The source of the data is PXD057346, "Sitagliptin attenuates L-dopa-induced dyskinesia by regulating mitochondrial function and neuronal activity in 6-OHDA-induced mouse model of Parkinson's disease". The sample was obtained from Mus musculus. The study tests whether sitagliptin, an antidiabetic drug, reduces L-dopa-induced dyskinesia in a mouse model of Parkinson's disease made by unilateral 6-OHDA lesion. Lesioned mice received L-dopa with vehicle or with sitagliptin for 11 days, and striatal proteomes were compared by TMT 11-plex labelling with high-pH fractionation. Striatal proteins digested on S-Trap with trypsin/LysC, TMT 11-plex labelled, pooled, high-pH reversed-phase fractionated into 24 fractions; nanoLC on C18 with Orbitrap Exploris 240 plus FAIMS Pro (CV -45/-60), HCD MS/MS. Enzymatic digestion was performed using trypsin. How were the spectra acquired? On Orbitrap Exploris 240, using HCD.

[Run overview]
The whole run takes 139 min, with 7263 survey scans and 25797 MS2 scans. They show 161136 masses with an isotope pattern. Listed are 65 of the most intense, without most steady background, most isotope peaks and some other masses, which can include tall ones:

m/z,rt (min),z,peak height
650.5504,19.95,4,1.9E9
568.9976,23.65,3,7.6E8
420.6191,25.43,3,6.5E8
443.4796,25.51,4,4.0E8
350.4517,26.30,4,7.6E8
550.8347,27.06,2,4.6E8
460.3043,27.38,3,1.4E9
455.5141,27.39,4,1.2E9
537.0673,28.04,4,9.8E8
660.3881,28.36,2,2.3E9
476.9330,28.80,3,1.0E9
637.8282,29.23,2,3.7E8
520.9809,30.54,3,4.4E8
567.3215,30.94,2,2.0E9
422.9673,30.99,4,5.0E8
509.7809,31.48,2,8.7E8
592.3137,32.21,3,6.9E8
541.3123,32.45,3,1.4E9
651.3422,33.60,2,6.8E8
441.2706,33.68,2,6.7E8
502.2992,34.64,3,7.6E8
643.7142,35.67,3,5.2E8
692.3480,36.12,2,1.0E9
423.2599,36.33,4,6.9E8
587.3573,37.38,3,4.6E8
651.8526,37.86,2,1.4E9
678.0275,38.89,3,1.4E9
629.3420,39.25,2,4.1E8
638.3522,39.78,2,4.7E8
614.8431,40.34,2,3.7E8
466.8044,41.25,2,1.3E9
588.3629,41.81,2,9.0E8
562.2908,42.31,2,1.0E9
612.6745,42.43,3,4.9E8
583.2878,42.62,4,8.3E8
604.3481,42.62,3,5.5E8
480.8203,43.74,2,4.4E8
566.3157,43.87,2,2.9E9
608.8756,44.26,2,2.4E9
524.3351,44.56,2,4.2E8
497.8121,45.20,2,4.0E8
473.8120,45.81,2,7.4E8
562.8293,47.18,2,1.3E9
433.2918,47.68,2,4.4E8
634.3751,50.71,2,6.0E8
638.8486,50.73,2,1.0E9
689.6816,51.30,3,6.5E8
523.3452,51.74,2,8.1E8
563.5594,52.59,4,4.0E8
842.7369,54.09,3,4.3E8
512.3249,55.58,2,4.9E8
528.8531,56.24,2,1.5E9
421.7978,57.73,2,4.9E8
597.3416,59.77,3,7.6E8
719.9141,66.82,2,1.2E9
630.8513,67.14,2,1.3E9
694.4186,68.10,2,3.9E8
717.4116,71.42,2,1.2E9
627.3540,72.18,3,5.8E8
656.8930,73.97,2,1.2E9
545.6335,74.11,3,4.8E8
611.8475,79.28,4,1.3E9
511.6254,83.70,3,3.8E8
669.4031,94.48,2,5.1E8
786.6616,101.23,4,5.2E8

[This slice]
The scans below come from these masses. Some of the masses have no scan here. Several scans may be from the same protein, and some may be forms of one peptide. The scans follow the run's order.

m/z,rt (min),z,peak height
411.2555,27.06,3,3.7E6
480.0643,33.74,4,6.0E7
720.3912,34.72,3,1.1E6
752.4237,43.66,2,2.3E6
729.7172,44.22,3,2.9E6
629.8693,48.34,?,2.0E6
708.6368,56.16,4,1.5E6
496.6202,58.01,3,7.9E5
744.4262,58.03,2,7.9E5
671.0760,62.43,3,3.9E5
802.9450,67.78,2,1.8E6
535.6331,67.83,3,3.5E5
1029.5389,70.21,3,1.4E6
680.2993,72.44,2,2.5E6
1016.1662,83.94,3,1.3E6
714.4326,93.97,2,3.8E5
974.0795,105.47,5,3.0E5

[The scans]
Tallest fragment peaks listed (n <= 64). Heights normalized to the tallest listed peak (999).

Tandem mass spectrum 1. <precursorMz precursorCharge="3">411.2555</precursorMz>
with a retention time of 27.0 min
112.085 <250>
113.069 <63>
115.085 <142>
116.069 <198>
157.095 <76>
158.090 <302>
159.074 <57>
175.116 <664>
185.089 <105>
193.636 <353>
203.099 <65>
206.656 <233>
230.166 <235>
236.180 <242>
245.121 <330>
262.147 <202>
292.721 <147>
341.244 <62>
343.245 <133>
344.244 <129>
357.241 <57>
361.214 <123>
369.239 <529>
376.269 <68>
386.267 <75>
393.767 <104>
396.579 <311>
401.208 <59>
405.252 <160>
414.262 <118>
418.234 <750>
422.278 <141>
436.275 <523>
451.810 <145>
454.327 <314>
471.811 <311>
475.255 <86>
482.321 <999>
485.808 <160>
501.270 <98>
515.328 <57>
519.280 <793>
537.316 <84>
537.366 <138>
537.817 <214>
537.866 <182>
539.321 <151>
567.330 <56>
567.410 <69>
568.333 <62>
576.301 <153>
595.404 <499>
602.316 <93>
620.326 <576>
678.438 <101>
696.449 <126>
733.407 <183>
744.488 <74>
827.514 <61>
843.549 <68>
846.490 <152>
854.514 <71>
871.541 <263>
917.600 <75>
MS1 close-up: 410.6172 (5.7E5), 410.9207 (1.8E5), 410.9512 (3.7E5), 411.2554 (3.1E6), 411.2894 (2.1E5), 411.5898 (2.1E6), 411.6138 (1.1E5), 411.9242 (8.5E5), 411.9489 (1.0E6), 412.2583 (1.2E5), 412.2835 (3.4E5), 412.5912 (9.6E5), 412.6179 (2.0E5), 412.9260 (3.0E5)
Plausible peptides:
#1 [TMT6plex]-RLLTTGVSR - very strong
Peak labels: 482.321 b2-17 | 519.280 y5 | 418.234 y4 | 175.116 y1 | 620.326 y6 | 436.275 b6^2+ | 595.404 b3-17 | 193.636 b1^2+ | 245.121 y2-17 | 158.090 y1-17 | 871.541 b6 | 112.085 Imm-R-17 | 230.166 cleaved tag | 262.147 y2 | 733.407 y7 | 405.252 precursor-18^3+ | 485.808 b7^2+ | 846.490 y8 | 696.449 b4-17 | 361.214 y3 | 185.089 int. TT-18 | 501.270 y5-18 | 602.316 y6-18 | 157.095 int. GV | 386.267 b1 | 854.514 b6-17 | 843.549 a6 | 203.099 int. TT | 401.208 y4-17 | 159.074 int. TG | 357.241 b4^2+

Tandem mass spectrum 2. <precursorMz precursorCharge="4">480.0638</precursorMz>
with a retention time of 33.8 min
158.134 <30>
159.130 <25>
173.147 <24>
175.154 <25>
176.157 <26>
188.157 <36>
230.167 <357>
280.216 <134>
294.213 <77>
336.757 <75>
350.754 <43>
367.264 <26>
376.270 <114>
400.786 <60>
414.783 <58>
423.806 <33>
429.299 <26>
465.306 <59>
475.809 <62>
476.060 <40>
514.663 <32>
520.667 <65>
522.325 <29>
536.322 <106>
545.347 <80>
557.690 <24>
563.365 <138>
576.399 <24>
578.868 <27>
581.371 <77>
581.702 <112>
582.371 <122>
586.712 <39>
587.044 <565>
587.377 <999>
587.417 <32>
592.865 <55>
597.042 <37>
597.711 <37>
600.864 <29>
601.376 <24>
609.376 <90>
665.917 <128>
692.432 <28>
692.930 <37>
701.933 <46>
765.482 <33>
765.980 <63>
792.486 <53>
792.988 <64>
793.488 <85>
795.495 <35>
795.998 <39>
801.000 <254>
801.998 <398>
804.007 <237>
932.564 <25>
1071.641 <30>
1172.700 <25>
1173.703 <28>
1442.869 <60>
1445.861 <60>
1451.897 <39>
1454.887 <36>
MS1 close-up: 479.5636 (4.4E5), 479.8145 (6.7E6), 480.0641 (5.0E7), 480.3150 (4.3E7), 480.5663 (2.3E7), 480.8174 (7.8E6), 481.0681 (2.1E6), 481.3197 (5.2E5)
Plausible peptides:
#1 [TMT6plex]-K[TMT6plex]LQENLK[TMT6plex]K[TMT6plex] - very strong
Peak labels: 230.167 cleaved tag | 665.917 y7^2+ | 376.270 y1 | 536.322 b5^2+ | 609.376 y6^2+ | 545.347 y5^2+ | 294.213 b1^2+ | 475.809 precursor-17^4+ | 414.783 b3^2+ | 592.865 b6^2+ | 350.754 b2^2+ | 476.060 precursor-17^4+ isotope | 423.806 y3^2+ | 514.663 b7^3+ | 587.417 b1 | 1071.641 b5 | 600.864 y6-17^2+ | 367.264 y2^2+

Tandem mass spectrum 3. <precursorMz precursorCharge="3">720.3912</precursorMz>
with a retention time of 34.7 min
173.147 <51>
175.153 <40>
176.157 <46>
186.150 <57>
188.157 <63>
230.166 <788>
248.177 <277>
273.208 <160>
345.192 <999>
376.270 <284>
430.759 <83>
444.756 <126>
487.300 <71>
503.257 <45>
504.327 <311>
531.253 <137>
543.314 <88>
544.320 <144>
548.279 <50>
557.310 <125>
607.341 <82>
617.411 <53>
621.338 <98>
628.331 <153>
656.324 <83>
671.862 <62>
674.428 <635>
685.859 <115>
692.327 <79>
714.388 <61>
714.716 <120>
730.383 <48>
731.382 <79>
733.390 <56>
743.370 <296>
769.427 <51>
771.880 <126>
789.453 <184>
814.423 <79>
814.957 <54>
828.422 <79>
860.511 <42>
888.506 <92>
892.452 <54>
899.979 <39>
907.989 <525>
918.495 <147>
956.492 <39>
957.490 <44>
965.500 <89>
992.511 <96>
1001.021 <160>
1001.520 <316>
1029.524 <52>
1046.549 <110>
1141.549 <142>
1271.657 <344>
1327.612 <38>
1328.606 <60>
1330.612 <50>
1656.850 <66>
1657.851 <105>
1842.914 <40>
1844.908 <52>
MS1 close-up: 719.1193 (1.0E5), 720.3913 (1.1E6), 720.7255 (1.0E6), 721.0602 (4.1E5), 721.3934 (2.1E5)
Plausible peptides:
#1 [TMT6plex]-N[Deamidated]GEK[TMT6plex]PQQEN[Deamidated]GIQK[TMT6plex] - very strong
Peak labels: 345.192 b1 | 230.166 cleaved tag | 674.428 y4 | 907.989 y12^2+ | 1271.657 y9 | 504.327 y2 | 743.370 b9^2+ | 376.270 y1 | 789.453 y5 | 918.495 y6 | 544.320 int. GEK[TMT6plex] | 531.253 b3 | 444.756 b4^2+ | 771.880 b10^2+ | 557.310 b6^2+ | 714.716 precursor-17^3+ | 685.859 b8^2+ | 1046.549 y7 | 621.338 b7^2+ | 888.506 b4 | 828.422 b11^2+ | 487.300 y2-17 | 714.388 precursor-18^3+ | 892.452 b12^2+ | 814.957 y10^2+ | 617.411 y3 | 1029.524 y7-17 | 503.257 a3 | 860.511 a4

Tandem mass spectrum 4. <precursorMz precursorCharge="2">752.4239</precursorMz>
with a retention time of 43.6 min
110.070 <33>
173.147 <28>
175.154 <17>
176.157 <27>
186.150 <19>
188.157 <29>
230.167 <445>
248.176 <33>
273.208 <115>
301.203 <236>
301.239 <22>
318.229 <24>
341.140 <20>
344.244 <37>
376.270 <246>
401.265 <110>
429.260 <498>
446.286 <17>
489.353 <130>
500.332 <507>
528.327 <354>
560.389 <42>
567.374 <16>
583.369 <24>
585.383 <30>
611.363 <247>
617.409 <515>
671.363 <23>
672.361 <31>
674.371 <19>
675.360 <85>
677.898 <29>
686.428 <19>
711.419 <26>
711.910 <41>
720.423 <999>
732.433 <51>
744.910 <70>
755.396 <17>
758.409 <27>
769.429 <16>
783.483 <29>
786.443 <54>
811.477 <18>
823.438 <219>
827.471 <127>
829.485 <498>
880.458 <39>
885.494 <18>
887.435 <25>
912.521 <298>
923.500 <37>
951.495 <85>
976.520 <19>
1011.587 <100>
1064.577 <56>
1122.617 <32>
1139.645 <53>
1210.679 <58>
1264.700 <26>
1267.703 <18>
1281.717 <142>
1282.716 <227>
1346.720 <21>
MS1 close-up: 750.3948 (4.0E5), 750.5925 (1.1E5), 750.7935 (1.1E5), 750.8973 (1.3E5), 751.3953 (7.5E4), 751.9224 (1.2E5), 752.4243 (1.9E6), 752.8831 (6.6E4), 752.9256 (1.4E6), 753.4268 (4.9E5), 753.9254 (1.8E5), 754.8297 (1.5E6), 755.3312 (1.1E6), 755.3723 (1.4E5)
Plausible peptides:
#1 [TMT6plex]-AQVM[Oxidation]PN[Deamidated]GALK[TMT6plex] - very strong
Peak labels: 720.423 precursor-64^2+ | 617.409 y4 | 500.332 a3 | 429.260 b2 | 829.485 y6 | 230.167 cleaved tag | 528.327 b3 | 912.521 y7-64 | 611.363 b4-64 | 376.270 y1 | 301.203 b1 | 823.438 b6-64 | 489.353 y2 | 273.208 a1 | 401.265 a2 | 1011.587 y8-64 | 675.360 b4 | 951.495 b8-64 | 1064.577 b9-64 | 1139.645 y9-64 | 732.433 y5 | 560.389 y3 | 880.458 b7-64 | 887.435 b6 | 341.140 int. PN[Deamidated]GA | 976.520 y7

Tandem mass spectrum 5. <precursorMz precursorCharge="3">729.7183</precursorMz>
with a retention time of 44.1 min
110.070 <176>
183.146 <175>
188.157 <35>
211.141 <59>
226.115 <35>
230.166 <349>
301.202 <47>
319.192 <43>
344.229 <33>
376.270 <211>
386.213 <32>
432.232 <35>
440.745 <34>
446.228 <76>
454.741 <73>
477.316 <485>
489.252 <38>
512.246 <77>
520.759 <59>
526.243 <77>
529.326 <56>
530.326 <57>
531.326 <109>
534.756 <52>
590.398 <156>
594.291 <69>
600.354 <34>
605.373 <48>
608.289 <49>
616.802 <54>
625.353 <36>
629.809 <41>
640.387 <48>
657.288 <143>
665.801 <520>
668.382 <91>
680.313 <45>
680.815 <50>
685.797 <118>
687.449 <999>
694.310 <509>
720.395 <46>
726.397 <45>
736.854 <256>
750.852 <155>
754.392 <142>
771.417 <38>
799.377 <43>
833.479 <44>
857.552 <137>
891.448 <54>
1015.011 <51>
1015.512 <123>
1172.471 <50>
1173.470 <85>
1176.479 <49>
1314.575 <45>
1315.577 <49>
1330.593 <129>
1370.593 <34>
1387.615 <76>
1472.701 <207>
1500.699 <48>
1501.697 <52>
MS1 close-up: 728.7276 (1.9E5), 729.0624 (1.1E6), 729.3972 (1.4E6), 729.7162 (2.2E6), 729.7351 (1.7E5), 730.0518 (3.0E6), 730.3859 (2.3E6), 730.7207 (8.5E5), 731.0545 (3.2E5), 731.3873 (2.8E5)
Plausible peptides:
#1 [TMT6plex]-AANREHC[Carbamidomethyl]FDGIPITK[TMT6plex] - very strong
Peak labels: 687.449 y4 | 665.801 b9^2+ | 694.310 b10^2+ | 477.316 y2 | 230.166 cleaved tag | 376.270 y1 | 1472.701 a11 | 110.070 Imm-H | 183.146 int. IP-28 | 590.398 y3 | 750.852 b11^2+ | 657.288 b9-17^2+ | 754.392 b5-17 | 857.552 y6 | 1330.593 b9 | 685.797 b10-17^2+ | 526.243 b7-17^2+ | 446.228 b6-17^2+ | 1387.615 b10 | 454.741 b6^2+ | 211.141 int. IP | 891.448 b6-17 | 1501.697 b11 isotope | 534.756 b7^2+ | 608.289 b8^2+ | 1500.699 b11 | 301.202 b1 | 799.377 b12^2+ | 771.417 b5 | 625.353 b4-17 | 1370.593 b10-17 | 344.229 y4^2+ | 386.213 b5^2+
Probable second peptide in the scan: [TMT6plex]-TLSHPQQM[Oxidation]ALLDQTK[TMT6plex] (3+, m/z 729.06): 531.326 b3 | 605.373 y3 | 668.382 b4 | 720.395 y4 | 833.479 y5

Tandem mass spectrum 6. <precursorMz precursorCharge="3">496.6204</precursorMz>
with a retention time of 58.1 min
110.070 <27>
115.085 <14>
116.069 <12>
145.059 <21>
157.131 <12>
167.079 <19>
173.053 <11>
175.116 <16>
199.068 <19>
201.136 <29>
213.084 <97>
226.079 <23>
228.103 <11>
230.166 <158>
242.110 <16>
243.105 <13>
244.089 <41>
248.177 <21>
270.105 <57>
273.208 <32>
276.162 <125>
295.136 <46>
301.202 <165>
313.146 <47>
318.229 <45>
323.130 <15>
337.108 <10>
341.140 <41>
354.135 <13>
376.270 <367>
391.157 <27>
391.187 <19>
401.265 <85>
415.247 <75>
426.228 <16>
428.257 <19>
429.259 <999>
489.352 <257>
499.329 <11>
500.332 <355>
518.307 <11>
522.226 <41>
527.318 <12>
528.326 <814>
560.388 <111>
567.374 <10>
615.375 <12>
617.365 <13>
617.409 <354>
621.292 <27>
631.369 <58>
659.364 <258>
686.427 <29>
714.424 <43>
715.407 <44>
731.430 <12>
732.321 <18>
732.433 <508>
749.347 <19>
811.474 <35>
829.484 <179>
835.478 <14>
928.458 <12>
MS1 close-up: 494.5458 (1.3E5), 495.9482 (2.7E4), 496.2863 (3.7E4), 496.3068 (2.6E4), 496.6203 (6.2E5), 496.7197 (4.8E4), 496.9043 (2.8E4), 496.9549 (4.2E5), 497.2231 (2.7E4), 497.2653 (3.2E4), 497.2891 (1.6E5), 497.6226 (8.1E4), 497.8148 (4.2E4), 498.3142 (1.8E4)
Against scan 4, the neutral mass is about 15.99 Da lighter. The peaks in common include that scan's b2, b3, y1, y2, y3, y4, y5 and y6. Shifted by that mass: that scan's b4 to 659.364.
Plausible peptides:
#1 [TMT6plex]-AQVMPN[Deamidated]GALK[TMT6plex] - very strong
Peak labels: 429.259 b2 | 528.326 b3 | 732.433 y5 | 376.270 y1 | 500.332 a3 | 617.409 y4 | 659.364 b4 | 489.352 y2 | 829.484 y6 | 301.202 b1 | 230.166 cleaved tag | 560.388 y3 | 213.084 int. PN[Deamidated] | 401.265 a2 | 415.247 y6^2+ | 631.369 a4 | 270.105 int. PN[Deamidated]G | 715.407 y5-17 | 244.089 int. N[Deamidated]GA | 341.140 int. PN[Deamidated]GA | 273.208 a1 | 145.059 int. N[Deamidated]G-28 | 928.458 b7 | 173.053 int. N[Deamidated]G

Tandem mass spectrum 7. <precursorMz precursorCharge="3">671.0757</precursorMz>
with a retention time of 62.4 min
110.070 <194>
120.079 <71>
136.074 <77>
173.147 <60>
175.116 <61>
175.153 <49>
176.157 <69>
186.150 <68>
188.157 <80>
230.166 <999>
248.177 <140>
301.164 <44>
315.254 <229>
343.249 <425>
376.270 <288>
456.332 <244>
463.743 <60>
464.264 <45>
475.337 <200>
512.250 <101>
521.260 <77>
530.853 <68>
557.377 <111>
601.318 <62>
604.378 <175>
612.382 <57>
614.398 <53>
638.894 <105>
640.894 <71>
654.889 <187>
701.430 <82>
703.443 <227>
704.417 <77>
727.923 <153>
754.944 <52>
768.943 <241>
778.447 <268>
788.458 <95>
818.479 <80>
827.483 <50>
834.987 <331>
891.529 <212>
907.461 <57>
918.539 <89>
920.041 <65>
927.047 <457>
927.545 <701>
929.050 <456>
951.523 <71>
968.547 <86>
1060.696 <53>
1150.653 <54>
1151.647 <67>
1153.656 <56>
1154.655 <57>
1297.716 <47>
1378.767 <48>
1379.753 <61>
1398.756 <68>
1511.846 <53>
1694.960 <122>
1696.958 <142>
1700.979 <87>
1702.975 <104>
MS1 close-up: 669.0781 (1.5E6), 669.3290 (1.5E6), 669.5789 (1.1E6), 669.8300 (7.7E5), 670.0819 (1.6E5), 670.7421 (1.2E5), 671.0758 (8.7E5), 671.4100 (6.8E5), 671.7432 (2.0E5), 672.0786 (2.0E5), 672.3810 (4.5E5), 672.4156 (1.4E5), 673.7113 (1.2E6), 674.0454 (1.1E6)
Plausible peptides:
#1 [TMT6plex]-LLTGSSYK[TMT6plex]VEVK[TMT6plex] - very strong
Peak labels: 230.166 cleaved tag | 343.249 b1 | 834.987 y11^2+ | 376.270 y1 | 778.447 y10^2+ | 456.332 b2 | 768.943 b10^2+ | 315.254 a1 | 703.443 y4 | 475.337 y2 | 654.889 b8^2+ | 604.378 y3 | 727.923 y9^2+ | 557.377 b3 | 788.458 b6 | 701.430 b5 | 818.479 b11^2+ | 704.417 b9^2+ | 136.074 Imm-Y | 951.523 b7 | 530.853 y5^2+ | 612.382 y6^2+ | 614.398 b4 | 1060.696 y5

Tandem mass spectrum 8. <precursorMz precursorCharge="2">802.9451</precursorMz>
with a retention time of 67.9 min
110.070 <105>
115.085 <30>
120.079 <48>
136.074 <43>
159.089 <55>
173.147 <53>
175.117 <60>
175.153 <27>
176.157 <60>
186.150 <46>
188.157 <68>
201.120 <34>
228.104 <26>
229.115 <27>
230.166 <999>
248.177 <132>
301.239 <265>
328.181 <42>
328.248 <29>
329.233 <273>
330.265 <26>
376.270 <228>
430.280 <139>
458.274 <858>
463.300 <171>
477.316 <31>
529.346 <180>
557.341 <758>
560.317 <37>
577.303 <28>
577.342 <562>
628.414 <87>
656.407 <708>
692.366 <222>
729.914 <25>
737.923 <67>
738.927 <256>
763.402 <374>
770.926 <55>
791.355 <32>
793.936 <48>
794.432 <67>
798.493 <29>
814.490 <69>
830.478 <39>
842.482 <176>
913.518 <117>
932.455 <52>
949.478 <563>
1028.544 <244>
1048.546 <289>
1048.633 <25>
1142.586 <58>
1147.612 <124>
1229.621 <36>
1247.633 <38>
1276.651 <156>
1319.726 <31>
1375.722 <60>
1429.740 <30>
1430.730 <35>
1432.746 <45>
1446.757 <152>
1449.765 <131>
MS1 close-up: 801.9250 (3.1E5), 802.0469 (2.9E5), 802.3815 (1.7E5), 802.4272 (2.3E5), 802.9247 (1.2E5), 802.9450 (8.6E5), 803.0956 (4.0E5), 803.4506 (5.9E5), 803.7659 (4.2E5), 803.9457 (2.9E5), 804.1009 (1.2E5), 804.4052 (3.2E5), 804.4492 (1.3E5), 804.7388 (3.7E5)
Plausible peptides:
#1 [TMT6plex]-VEVVWADNSK[TMT6plex] - very strong
Peak labels: 230.166 cleaved tag | 458.274 b2 | 557.341 b3 | 656.407 b4 | 949.478 y6 | 577.342 y3 | 763.402 y5 | 1048.546 y7 | 329.233 b1 | 301.239 a1 | 1028.544 b7 | 376.270 y1 | 692.366 y4 | 529.346 a3 | 842.482 b5 | 463.300 y2 | 1276.651 y9 | 430.280 a2 | 1147.612 y8 | 913.518 b6 | 628.414 a4 | 814.490 a5 | 794.432 precursor-17^2+ | 1142.586 b8 | 159.089 Imm-W | 932.455 y6-17 | 793.936 precursor-18^2+ | 328.181 int. EVV | 560.317 y3-17 | 1229.621 b9 | 201.120 int. EV-28 | 229.115 int. EV

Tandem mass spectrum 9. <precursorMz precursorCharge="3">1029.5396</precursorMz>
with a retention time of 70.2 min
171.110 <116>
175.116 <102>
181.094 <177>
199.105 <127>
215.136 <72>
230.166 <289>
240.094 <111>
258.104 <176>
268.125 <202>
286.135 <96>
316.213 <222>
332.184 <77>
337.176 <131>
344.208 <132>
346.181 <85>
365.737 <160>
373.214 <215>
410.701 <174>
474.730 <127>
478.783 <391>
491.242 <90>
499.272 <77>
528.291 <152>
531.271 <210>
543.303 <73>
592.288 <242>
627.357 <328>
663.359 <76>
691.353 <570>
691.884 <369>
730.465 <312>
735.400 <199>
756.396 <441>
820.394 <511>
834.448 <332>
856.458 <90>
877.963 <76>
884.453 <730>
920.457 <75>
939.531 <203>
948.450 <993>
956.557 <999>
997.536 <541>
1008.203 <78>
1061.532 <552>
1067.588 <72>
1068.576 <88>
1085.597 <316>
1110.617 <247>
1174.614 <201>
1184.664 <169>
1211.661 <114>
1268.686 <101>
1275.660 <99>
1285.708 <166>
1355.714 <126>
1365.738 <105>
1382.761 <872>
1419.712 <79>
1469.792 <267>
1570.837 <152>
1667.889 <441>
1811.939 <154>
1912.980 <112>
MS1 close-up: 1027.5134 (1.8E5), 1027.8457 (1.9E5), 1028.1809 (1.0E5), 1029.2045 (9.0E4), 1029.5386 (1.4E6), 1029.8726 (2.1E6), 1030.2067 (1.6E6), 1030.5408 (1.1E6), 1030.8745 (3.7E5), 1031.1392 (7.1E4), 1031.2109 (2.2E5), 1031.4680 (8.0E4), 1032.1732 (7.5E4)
Plausible peptides:
#1 [TMT6plex]-NM[Oxidation]TVEQLLTGSPTSPTVEPEK[TMT6plex]PTR - very strong
Peak labels: 956.557 y6 | 948.450 b6 | 1382.761 y10 | 884.453 b6-64 | 691.353 b4 | 1061.532 b7 | 997.536 b7-64 | 820.394 b5 | 756.396 b5-64 | 1667.889 y13 | 478.783 y6^2+ | 691.884 y10^2+ | 834.448 y13^2+ | 627.357 b4-64 | 1085.597 y7 | 730.465 y4 | 230.166 cleaved tag | 1469.792 y11 | 1110.617 b8-64 | 592.288 b3 | 316.213 a1 | 373.214 y3 | 939.531 y6-17 | 268.125 int. SPT-18 | 1174.614 b8 | 735.400 y11^2+ | 181.094 int. PT-18 | 258.104 int. EQ | 1184.664 y8 | 1285.708 y9 | 365.737 y4^2+ | 1811.939 y15 | 528.291 b3-64 | 1570.837 y12 | 344.208 b1 | 199.105 int. PT | 1355.714 b11-64 | 171.110 int. PT-28 | 1211.661 b9-64 | 1912.980 y16 | 240.094 int. EQ-18 | 1365.738 y10-17 | 175.116 y1 | 1268.686 y9-17 | 1275.660 b9 | 286.135 int. SPT | 491.242 b2 | 1068.576 y7-17 | 1419.712 b11 | 1008.203 precursor-64^3+ | 663.359 a4 | 877.963 y14^2+ | 920.457 a6 | 543.303 y7^2+ | 215.136 int. LT | 1067.588 y7-18

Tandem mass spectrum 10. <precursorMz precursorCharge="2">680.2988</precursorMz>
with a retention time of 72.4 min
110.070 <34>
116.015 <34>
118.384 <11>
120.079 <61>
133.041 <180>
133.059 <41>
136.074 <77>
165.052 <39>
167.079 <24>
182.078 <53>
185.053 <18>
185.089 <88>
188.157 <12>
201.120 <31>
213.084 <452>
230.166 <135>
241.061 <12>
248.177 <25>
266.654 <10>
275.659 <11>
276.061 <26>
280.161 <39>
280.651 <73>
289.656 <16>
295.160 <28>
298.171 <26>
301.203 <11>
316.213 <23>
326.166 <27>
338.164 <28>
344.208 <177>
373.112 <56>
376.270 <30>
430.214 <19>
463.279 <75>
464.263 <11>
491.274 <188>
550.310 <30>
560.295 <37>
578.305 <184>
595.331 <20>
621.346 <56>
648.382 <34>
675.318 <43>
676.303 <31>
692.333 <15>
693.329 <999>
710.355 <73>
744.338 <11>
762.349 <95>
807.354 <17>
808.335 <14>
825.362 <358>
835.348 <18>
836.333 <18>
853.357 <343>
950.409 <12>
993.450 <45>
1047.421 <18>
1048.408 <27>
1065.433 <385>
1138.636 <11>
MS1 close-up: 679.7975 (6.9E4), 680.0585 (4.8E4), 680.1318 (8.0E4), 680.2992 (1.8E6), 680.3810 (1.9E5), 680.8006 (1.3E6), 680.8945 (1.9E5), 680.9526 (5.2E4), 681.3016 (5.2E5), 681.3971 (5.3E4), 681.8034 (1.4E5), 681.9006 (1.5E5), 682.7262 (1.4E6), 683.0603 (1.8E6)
Plausible peptides:
#1 [TMT6plex]-NFSDC[Carbamidomethyl]PDIY - very strong
Peak labels: 693.329 b4 | 213.084 int. PD | 1065.433 b7 | 825.362 a5 | 853.357 b5 | 491.274 b2 | 578.305 b3 | 133.041 Imm-C(cam) | 344.208 b1 | 230.166 cleaved tag | 185.089 int. PD-28 | 136.074 Imm-Y | 463.279 a2 | 120.079 Imm-F | 373.112 int. DC[Carbamidomethyl]P | 182.078 y1 | 675.318 b4-18 | 560.295 b3-18 | 676.303 b4-17 | 550.310 a3 | 295.160 y2 | 326.166 int. PDI | 1048.408 b7-17 | 276.061 int. DC[Carbamidomethyl] | 316.213 a1 | 835.348 b5-18 | 1047.421 b7-18 | 836.333 b5-17 | 950.409 b6

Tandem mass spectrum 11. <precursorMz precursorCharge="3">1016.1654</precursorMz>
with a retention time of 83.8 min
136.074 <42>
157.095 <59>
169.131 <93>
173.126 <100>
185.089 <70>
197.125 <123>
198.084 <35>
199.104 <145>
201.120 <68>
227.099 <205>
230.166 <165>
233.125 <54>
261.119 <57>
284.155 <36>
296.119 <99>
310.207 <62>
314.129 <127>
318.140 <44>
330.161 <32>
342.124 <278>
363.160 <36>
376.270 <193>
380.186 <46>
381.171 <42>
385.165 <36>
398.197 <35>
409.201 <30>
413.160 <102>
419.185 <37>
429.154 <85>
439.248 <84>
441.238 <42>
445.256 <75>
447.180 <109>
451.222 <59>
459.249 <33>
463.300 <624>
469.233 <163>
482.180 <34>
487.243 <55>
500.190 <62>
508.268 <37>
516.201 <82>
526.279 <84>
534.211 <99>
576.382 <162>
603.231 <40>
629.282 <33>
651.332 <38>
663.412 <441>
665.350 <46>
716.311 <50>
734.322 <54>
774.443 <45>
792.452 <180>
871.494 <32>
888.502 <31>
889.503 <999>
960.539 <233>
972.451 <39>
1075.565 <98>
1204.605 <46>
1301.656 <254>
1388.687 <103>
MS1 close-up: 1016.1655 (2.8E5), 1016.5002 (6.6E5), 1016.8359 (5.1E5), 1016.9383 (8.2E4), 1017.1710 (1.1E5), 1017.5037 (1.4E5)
Plausible peptides:
#1 SLGTGAPVIESPYGESISPEDAPESISK[TMT6plex] - strong
Peak labels: 889.503 y6 | 463.300 y2 | 663.412 y4 | 342.124 int. PED | 1301.656 y10 | 960.539 y7 | 227.099 int. PE | 376.270 y1 | 792.452 y5 | 230.166 cleaved tag | 469.233 b6-18 | 576.382 y3 | 199.104 int. PE-28 | 314.129 int. ESP | 197.125 int. PV | 447.180 int. PYGE | 1388.687 y11 | 413.160 int. PEDA | 173.126 a2 | 534.211 int. PYGES | 296.119 int. ESP-18 | 1075.565 y8 | 169.131 int. PV-28 | 429.154 int. SPED | 526.279 int. PVIES | 439.248 int. PVIE | 445.256 y6^2+ | 185.089 int. SP | 201.120 b2 | 310.207 int. PVI | 157.095 int. SP-28 | 261.119 int. PY | 487.243 b6 | 233.125 int. PY-28 | 1204.605 y9 | 665.350 b8-18 | 774.443 y5-18 | 318.140 int. PYG | 136.074 Imm-Y | 651.332 y10^2+ | 385.165 int. APES | 398.197 b5-18 | 459.249 a6 | 330.161 int. IES | 871.494 y6-18

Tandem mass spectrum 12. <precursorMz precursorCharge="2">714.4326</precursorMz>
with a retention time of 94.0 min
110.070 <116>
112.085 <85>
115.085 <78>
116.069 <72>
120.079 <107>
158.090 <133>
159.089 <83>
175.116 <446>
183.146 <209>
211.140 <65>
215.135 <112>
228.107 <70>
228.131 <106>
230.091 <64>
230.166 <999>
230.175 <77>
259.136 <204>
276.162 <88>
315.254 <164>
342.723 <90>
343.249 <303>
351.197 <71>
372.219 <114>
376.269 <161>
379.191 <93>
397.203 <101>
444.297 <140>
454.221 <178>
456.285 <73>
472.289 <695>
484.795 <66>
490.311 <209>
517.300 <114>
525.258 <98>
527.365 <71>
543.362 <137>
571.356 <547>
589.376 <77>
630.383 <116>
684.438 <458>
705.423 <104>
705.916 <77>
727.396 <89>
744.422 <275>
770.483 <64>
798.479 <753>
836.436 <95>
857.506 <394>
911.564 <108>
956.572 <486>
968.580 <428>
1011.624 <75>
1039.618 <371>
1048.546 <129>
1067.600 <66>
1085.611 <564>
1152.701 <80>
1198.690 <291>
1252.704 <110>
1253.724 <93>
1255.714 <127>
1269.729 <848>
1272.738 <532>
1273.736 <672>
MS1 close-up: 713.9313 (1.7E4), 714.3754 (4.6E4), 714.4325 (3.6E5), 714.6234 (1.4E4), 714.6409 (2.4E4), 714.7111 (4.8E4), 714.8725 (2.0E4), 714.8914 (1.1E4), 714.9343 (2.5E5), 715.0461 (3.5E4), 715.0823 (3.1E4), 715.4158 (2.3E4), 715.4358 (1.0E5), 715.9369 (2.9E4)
Plausible peptides:
#1 [TMT6plex]-LEVLNLGALTR - very strong
Peak labels: 230.166 cleaved tag | 798.479 b5 | 472.289 b2 | 1085.611 y10 | 571.356 b3 | 956.572 y9 | 684.438 b4 | 175.116 y1 | 968.580 b7 | 857.506 y8 | 1039.618 b8 | 343.249 b1 | 744.422 y7 | 259.136 y2-17 | 315.254 a1 | 444.297 a2 | 543.362 a3 | 158.090 y1-17 | 630.383 y6 | 517.300 y5 | 372.219 y3-17 | 215.135 int. LT | 911.564 b6 | 228.131 int. LN | 705.423 precursor-18^2+ | 727.396 y7-17 | 276.162 y2 | 112.085 Imm-R-17 | 1152.701 b9 | 705.916 precursor-17^2+ | 1011.624 a8 | 1067.600 y10-18 | 770.483 a5

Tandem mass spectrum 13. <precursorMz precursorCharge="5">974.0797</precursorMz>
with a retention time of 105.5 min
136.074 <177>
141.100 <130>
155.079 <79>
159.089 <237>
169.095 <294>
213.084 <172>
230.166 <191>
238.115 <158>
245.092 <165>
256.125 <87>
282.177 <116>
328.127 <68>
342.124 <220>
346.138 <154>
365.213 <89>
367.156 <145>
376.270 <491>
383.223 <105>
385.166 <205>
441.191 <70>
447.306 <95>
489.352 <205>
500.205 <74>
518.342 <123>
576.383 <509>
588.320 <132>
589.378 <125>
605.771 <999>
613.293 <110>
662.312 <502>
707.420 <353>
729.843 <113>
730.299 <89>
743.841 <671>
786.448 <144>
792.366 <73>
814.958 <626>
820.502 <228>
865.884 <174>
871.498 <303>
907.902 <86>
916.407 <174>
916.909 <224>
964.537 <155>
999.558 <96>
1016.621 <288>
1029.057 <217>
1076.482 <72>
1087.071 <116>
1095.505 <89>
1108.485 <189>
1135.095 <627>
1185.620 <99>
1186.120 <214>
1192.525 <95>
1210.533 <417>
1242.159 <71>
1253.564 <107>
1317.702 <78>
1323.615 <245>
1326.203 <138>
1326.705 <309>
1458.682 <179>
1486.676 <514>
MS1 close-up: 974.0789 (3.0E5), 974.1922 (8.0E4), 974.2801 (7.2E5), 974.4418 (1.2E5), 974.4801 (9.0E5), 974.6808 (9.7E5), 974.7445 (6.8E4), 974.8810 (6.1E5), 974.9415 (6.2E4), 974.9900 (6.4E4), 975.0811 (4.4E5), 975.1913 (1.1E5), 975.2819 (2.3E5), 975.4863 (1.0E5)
Plausible peptides:
#1 [TMT6plex]-RSDSYQEDIYPM[Oxidation]TPGTEPALTPDEWLGGINRDPVLMSLK[TMT6plex] - very strong
Peak labels: 605.771 b8^2+ | 743.841 b10^2+ | 1135.095 y18^2+ | 814.958 y13^2+ | 1486.676 b10 | 576.383 y3 | 662.312 b9^2+ | 376.270 y1 | 1210.533 b8 | 707.420 y4 | 1326.705 y22^2+ isotope | 871.498 y14^2+ | 169.095 int. PA | 1016.621 y7 | 1323.615 b9 | 159.089 Imm-W | 820.502 y5 | 916.909 b13^2+ isotope | 342.124 int. PDE | 1029.057 y16^2+ | 1186.120 y19^2+ isotope | 489.352 y2 | 385.166 int. PGTE | 230.166 cleaved tag | 1108.485 b17^2+ | 1458.682 a10 | 136.074 Imm-Y | 916.407 b13^2+ | 865.884 b12^2+ | 213.084 int. PD | 245.092 int. PM[Oxidation] | 238.115 int. TPG-18 | 964.537 y15^2+ | 346.138 int. PM[Oxidation]T | 786.448 y12^2+ | 1326.203 y22^2+ | 588.320 b3 | 141.100 int. PA-28 | 282.177 int. PAL | 383.223 int. PALT | 1185.620 y19^2+ | 1192.525 b8-18 | 1095.505 b7 | 256.125 int. TPG | 907.902 b13-17^2+ | 155.079 int. PG | 500.205 int. PM[Oxidation]TPG | 792.366 b11^2+ | 1242.159 y20^2+ | 328.127 int. PM[Oxidation]T-18

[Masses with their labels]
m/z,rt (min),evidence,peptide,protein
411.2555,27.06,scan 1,[TMT6plex]-RLLTTGVSR,Coro2b
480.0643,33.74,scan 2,[TMT6plex]-K[TMT6plex]LQENLK[TMT6plex]K[TMT6plex],Ube2o
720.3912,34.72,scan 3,[TMT6plex]-N[Deamidated]GEK[TMT6plex]PQQEN[Deamidated]GIQK[TMT6plex],Osbpl2
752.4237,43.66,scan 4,[TMT6plex]-AQVM[Oxidation]PN[Deamidated]GALK[TMT6plex],Ube2o
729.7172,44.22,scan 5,[TMT6plex]-AANREHC[Carbamidomethyl]FDGIPITK[TMT6plex],Coro2b
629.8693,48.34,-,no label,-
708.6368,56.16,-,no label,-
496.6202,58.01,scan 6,[TMT6plex]-AQVMPN[Deamidated]GALK[TMT6plex],Ube2o
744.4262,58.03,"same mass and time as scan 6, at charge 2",[TMT6plex]-AQVMPN[Deamidated]GALK[TMT6plex],Ube2o
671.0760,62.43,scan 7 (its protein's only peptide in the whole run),[TMT6plex]-LLTGSSYK[TMT6plex]VEVK[TMT6plex],Cnrip1 (rests on one peptide)
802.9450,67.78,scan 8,[TMT6plex]-VEVVWADNSK[TMT6plex],Ube2o
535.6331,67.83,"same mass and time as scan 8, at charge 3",[TMT6plex]-VEVVWADNSK[TMT6plex],Ube2o
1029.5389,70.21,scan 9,[TMT6plex]-NM[Oxidation]TVEQLLTGSPTSPTVEPEK[TMT6plex]PTR,Ube2o
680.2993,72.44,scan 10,[TMT6plex]-NFSDC[Carbamidomethyl]PDIY,Osbpl2
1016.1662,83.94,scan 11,SLGTGAPVIESPYGESISPEDAPESISK[TMT6plex],Cstf2
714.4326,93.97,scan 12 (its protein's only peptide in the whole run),[TMT6plex]-LEVLNLGALTR,Phlpp2 (rests on one peptide)
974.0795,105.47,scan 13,[TMT6plex]-RSDSYQEDIYPM[Oxidation]TPGTEPALTPDEWLGGINRDPVLMSLK[TMT6plex],Coro2b

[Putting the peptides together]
- Scans 1, 5 and 13: 3 peptides of Coronin-2B (Coro2b, Q8BH44). These scans cover residues 24-38, 236-244 and 360-398 of its 480 residues.
- Scans 2, 4, 6, 8 and 9: 4 peptides of (E3-independent) E2 ubiquitin-conjugating enzyme UBE2O (Ube2o, Q6ZPJ3). These scans cover residues 685-694, 823-846, 856-863 and 1152-1161 of its 1288 residues.
- Scans 3 and 10: 2 peptides of Oxysterol-binding protein-related protein 2 (Osbpl2, Q8BX94). These scans cover residues 47-59 and 476-484 of its 484 residues.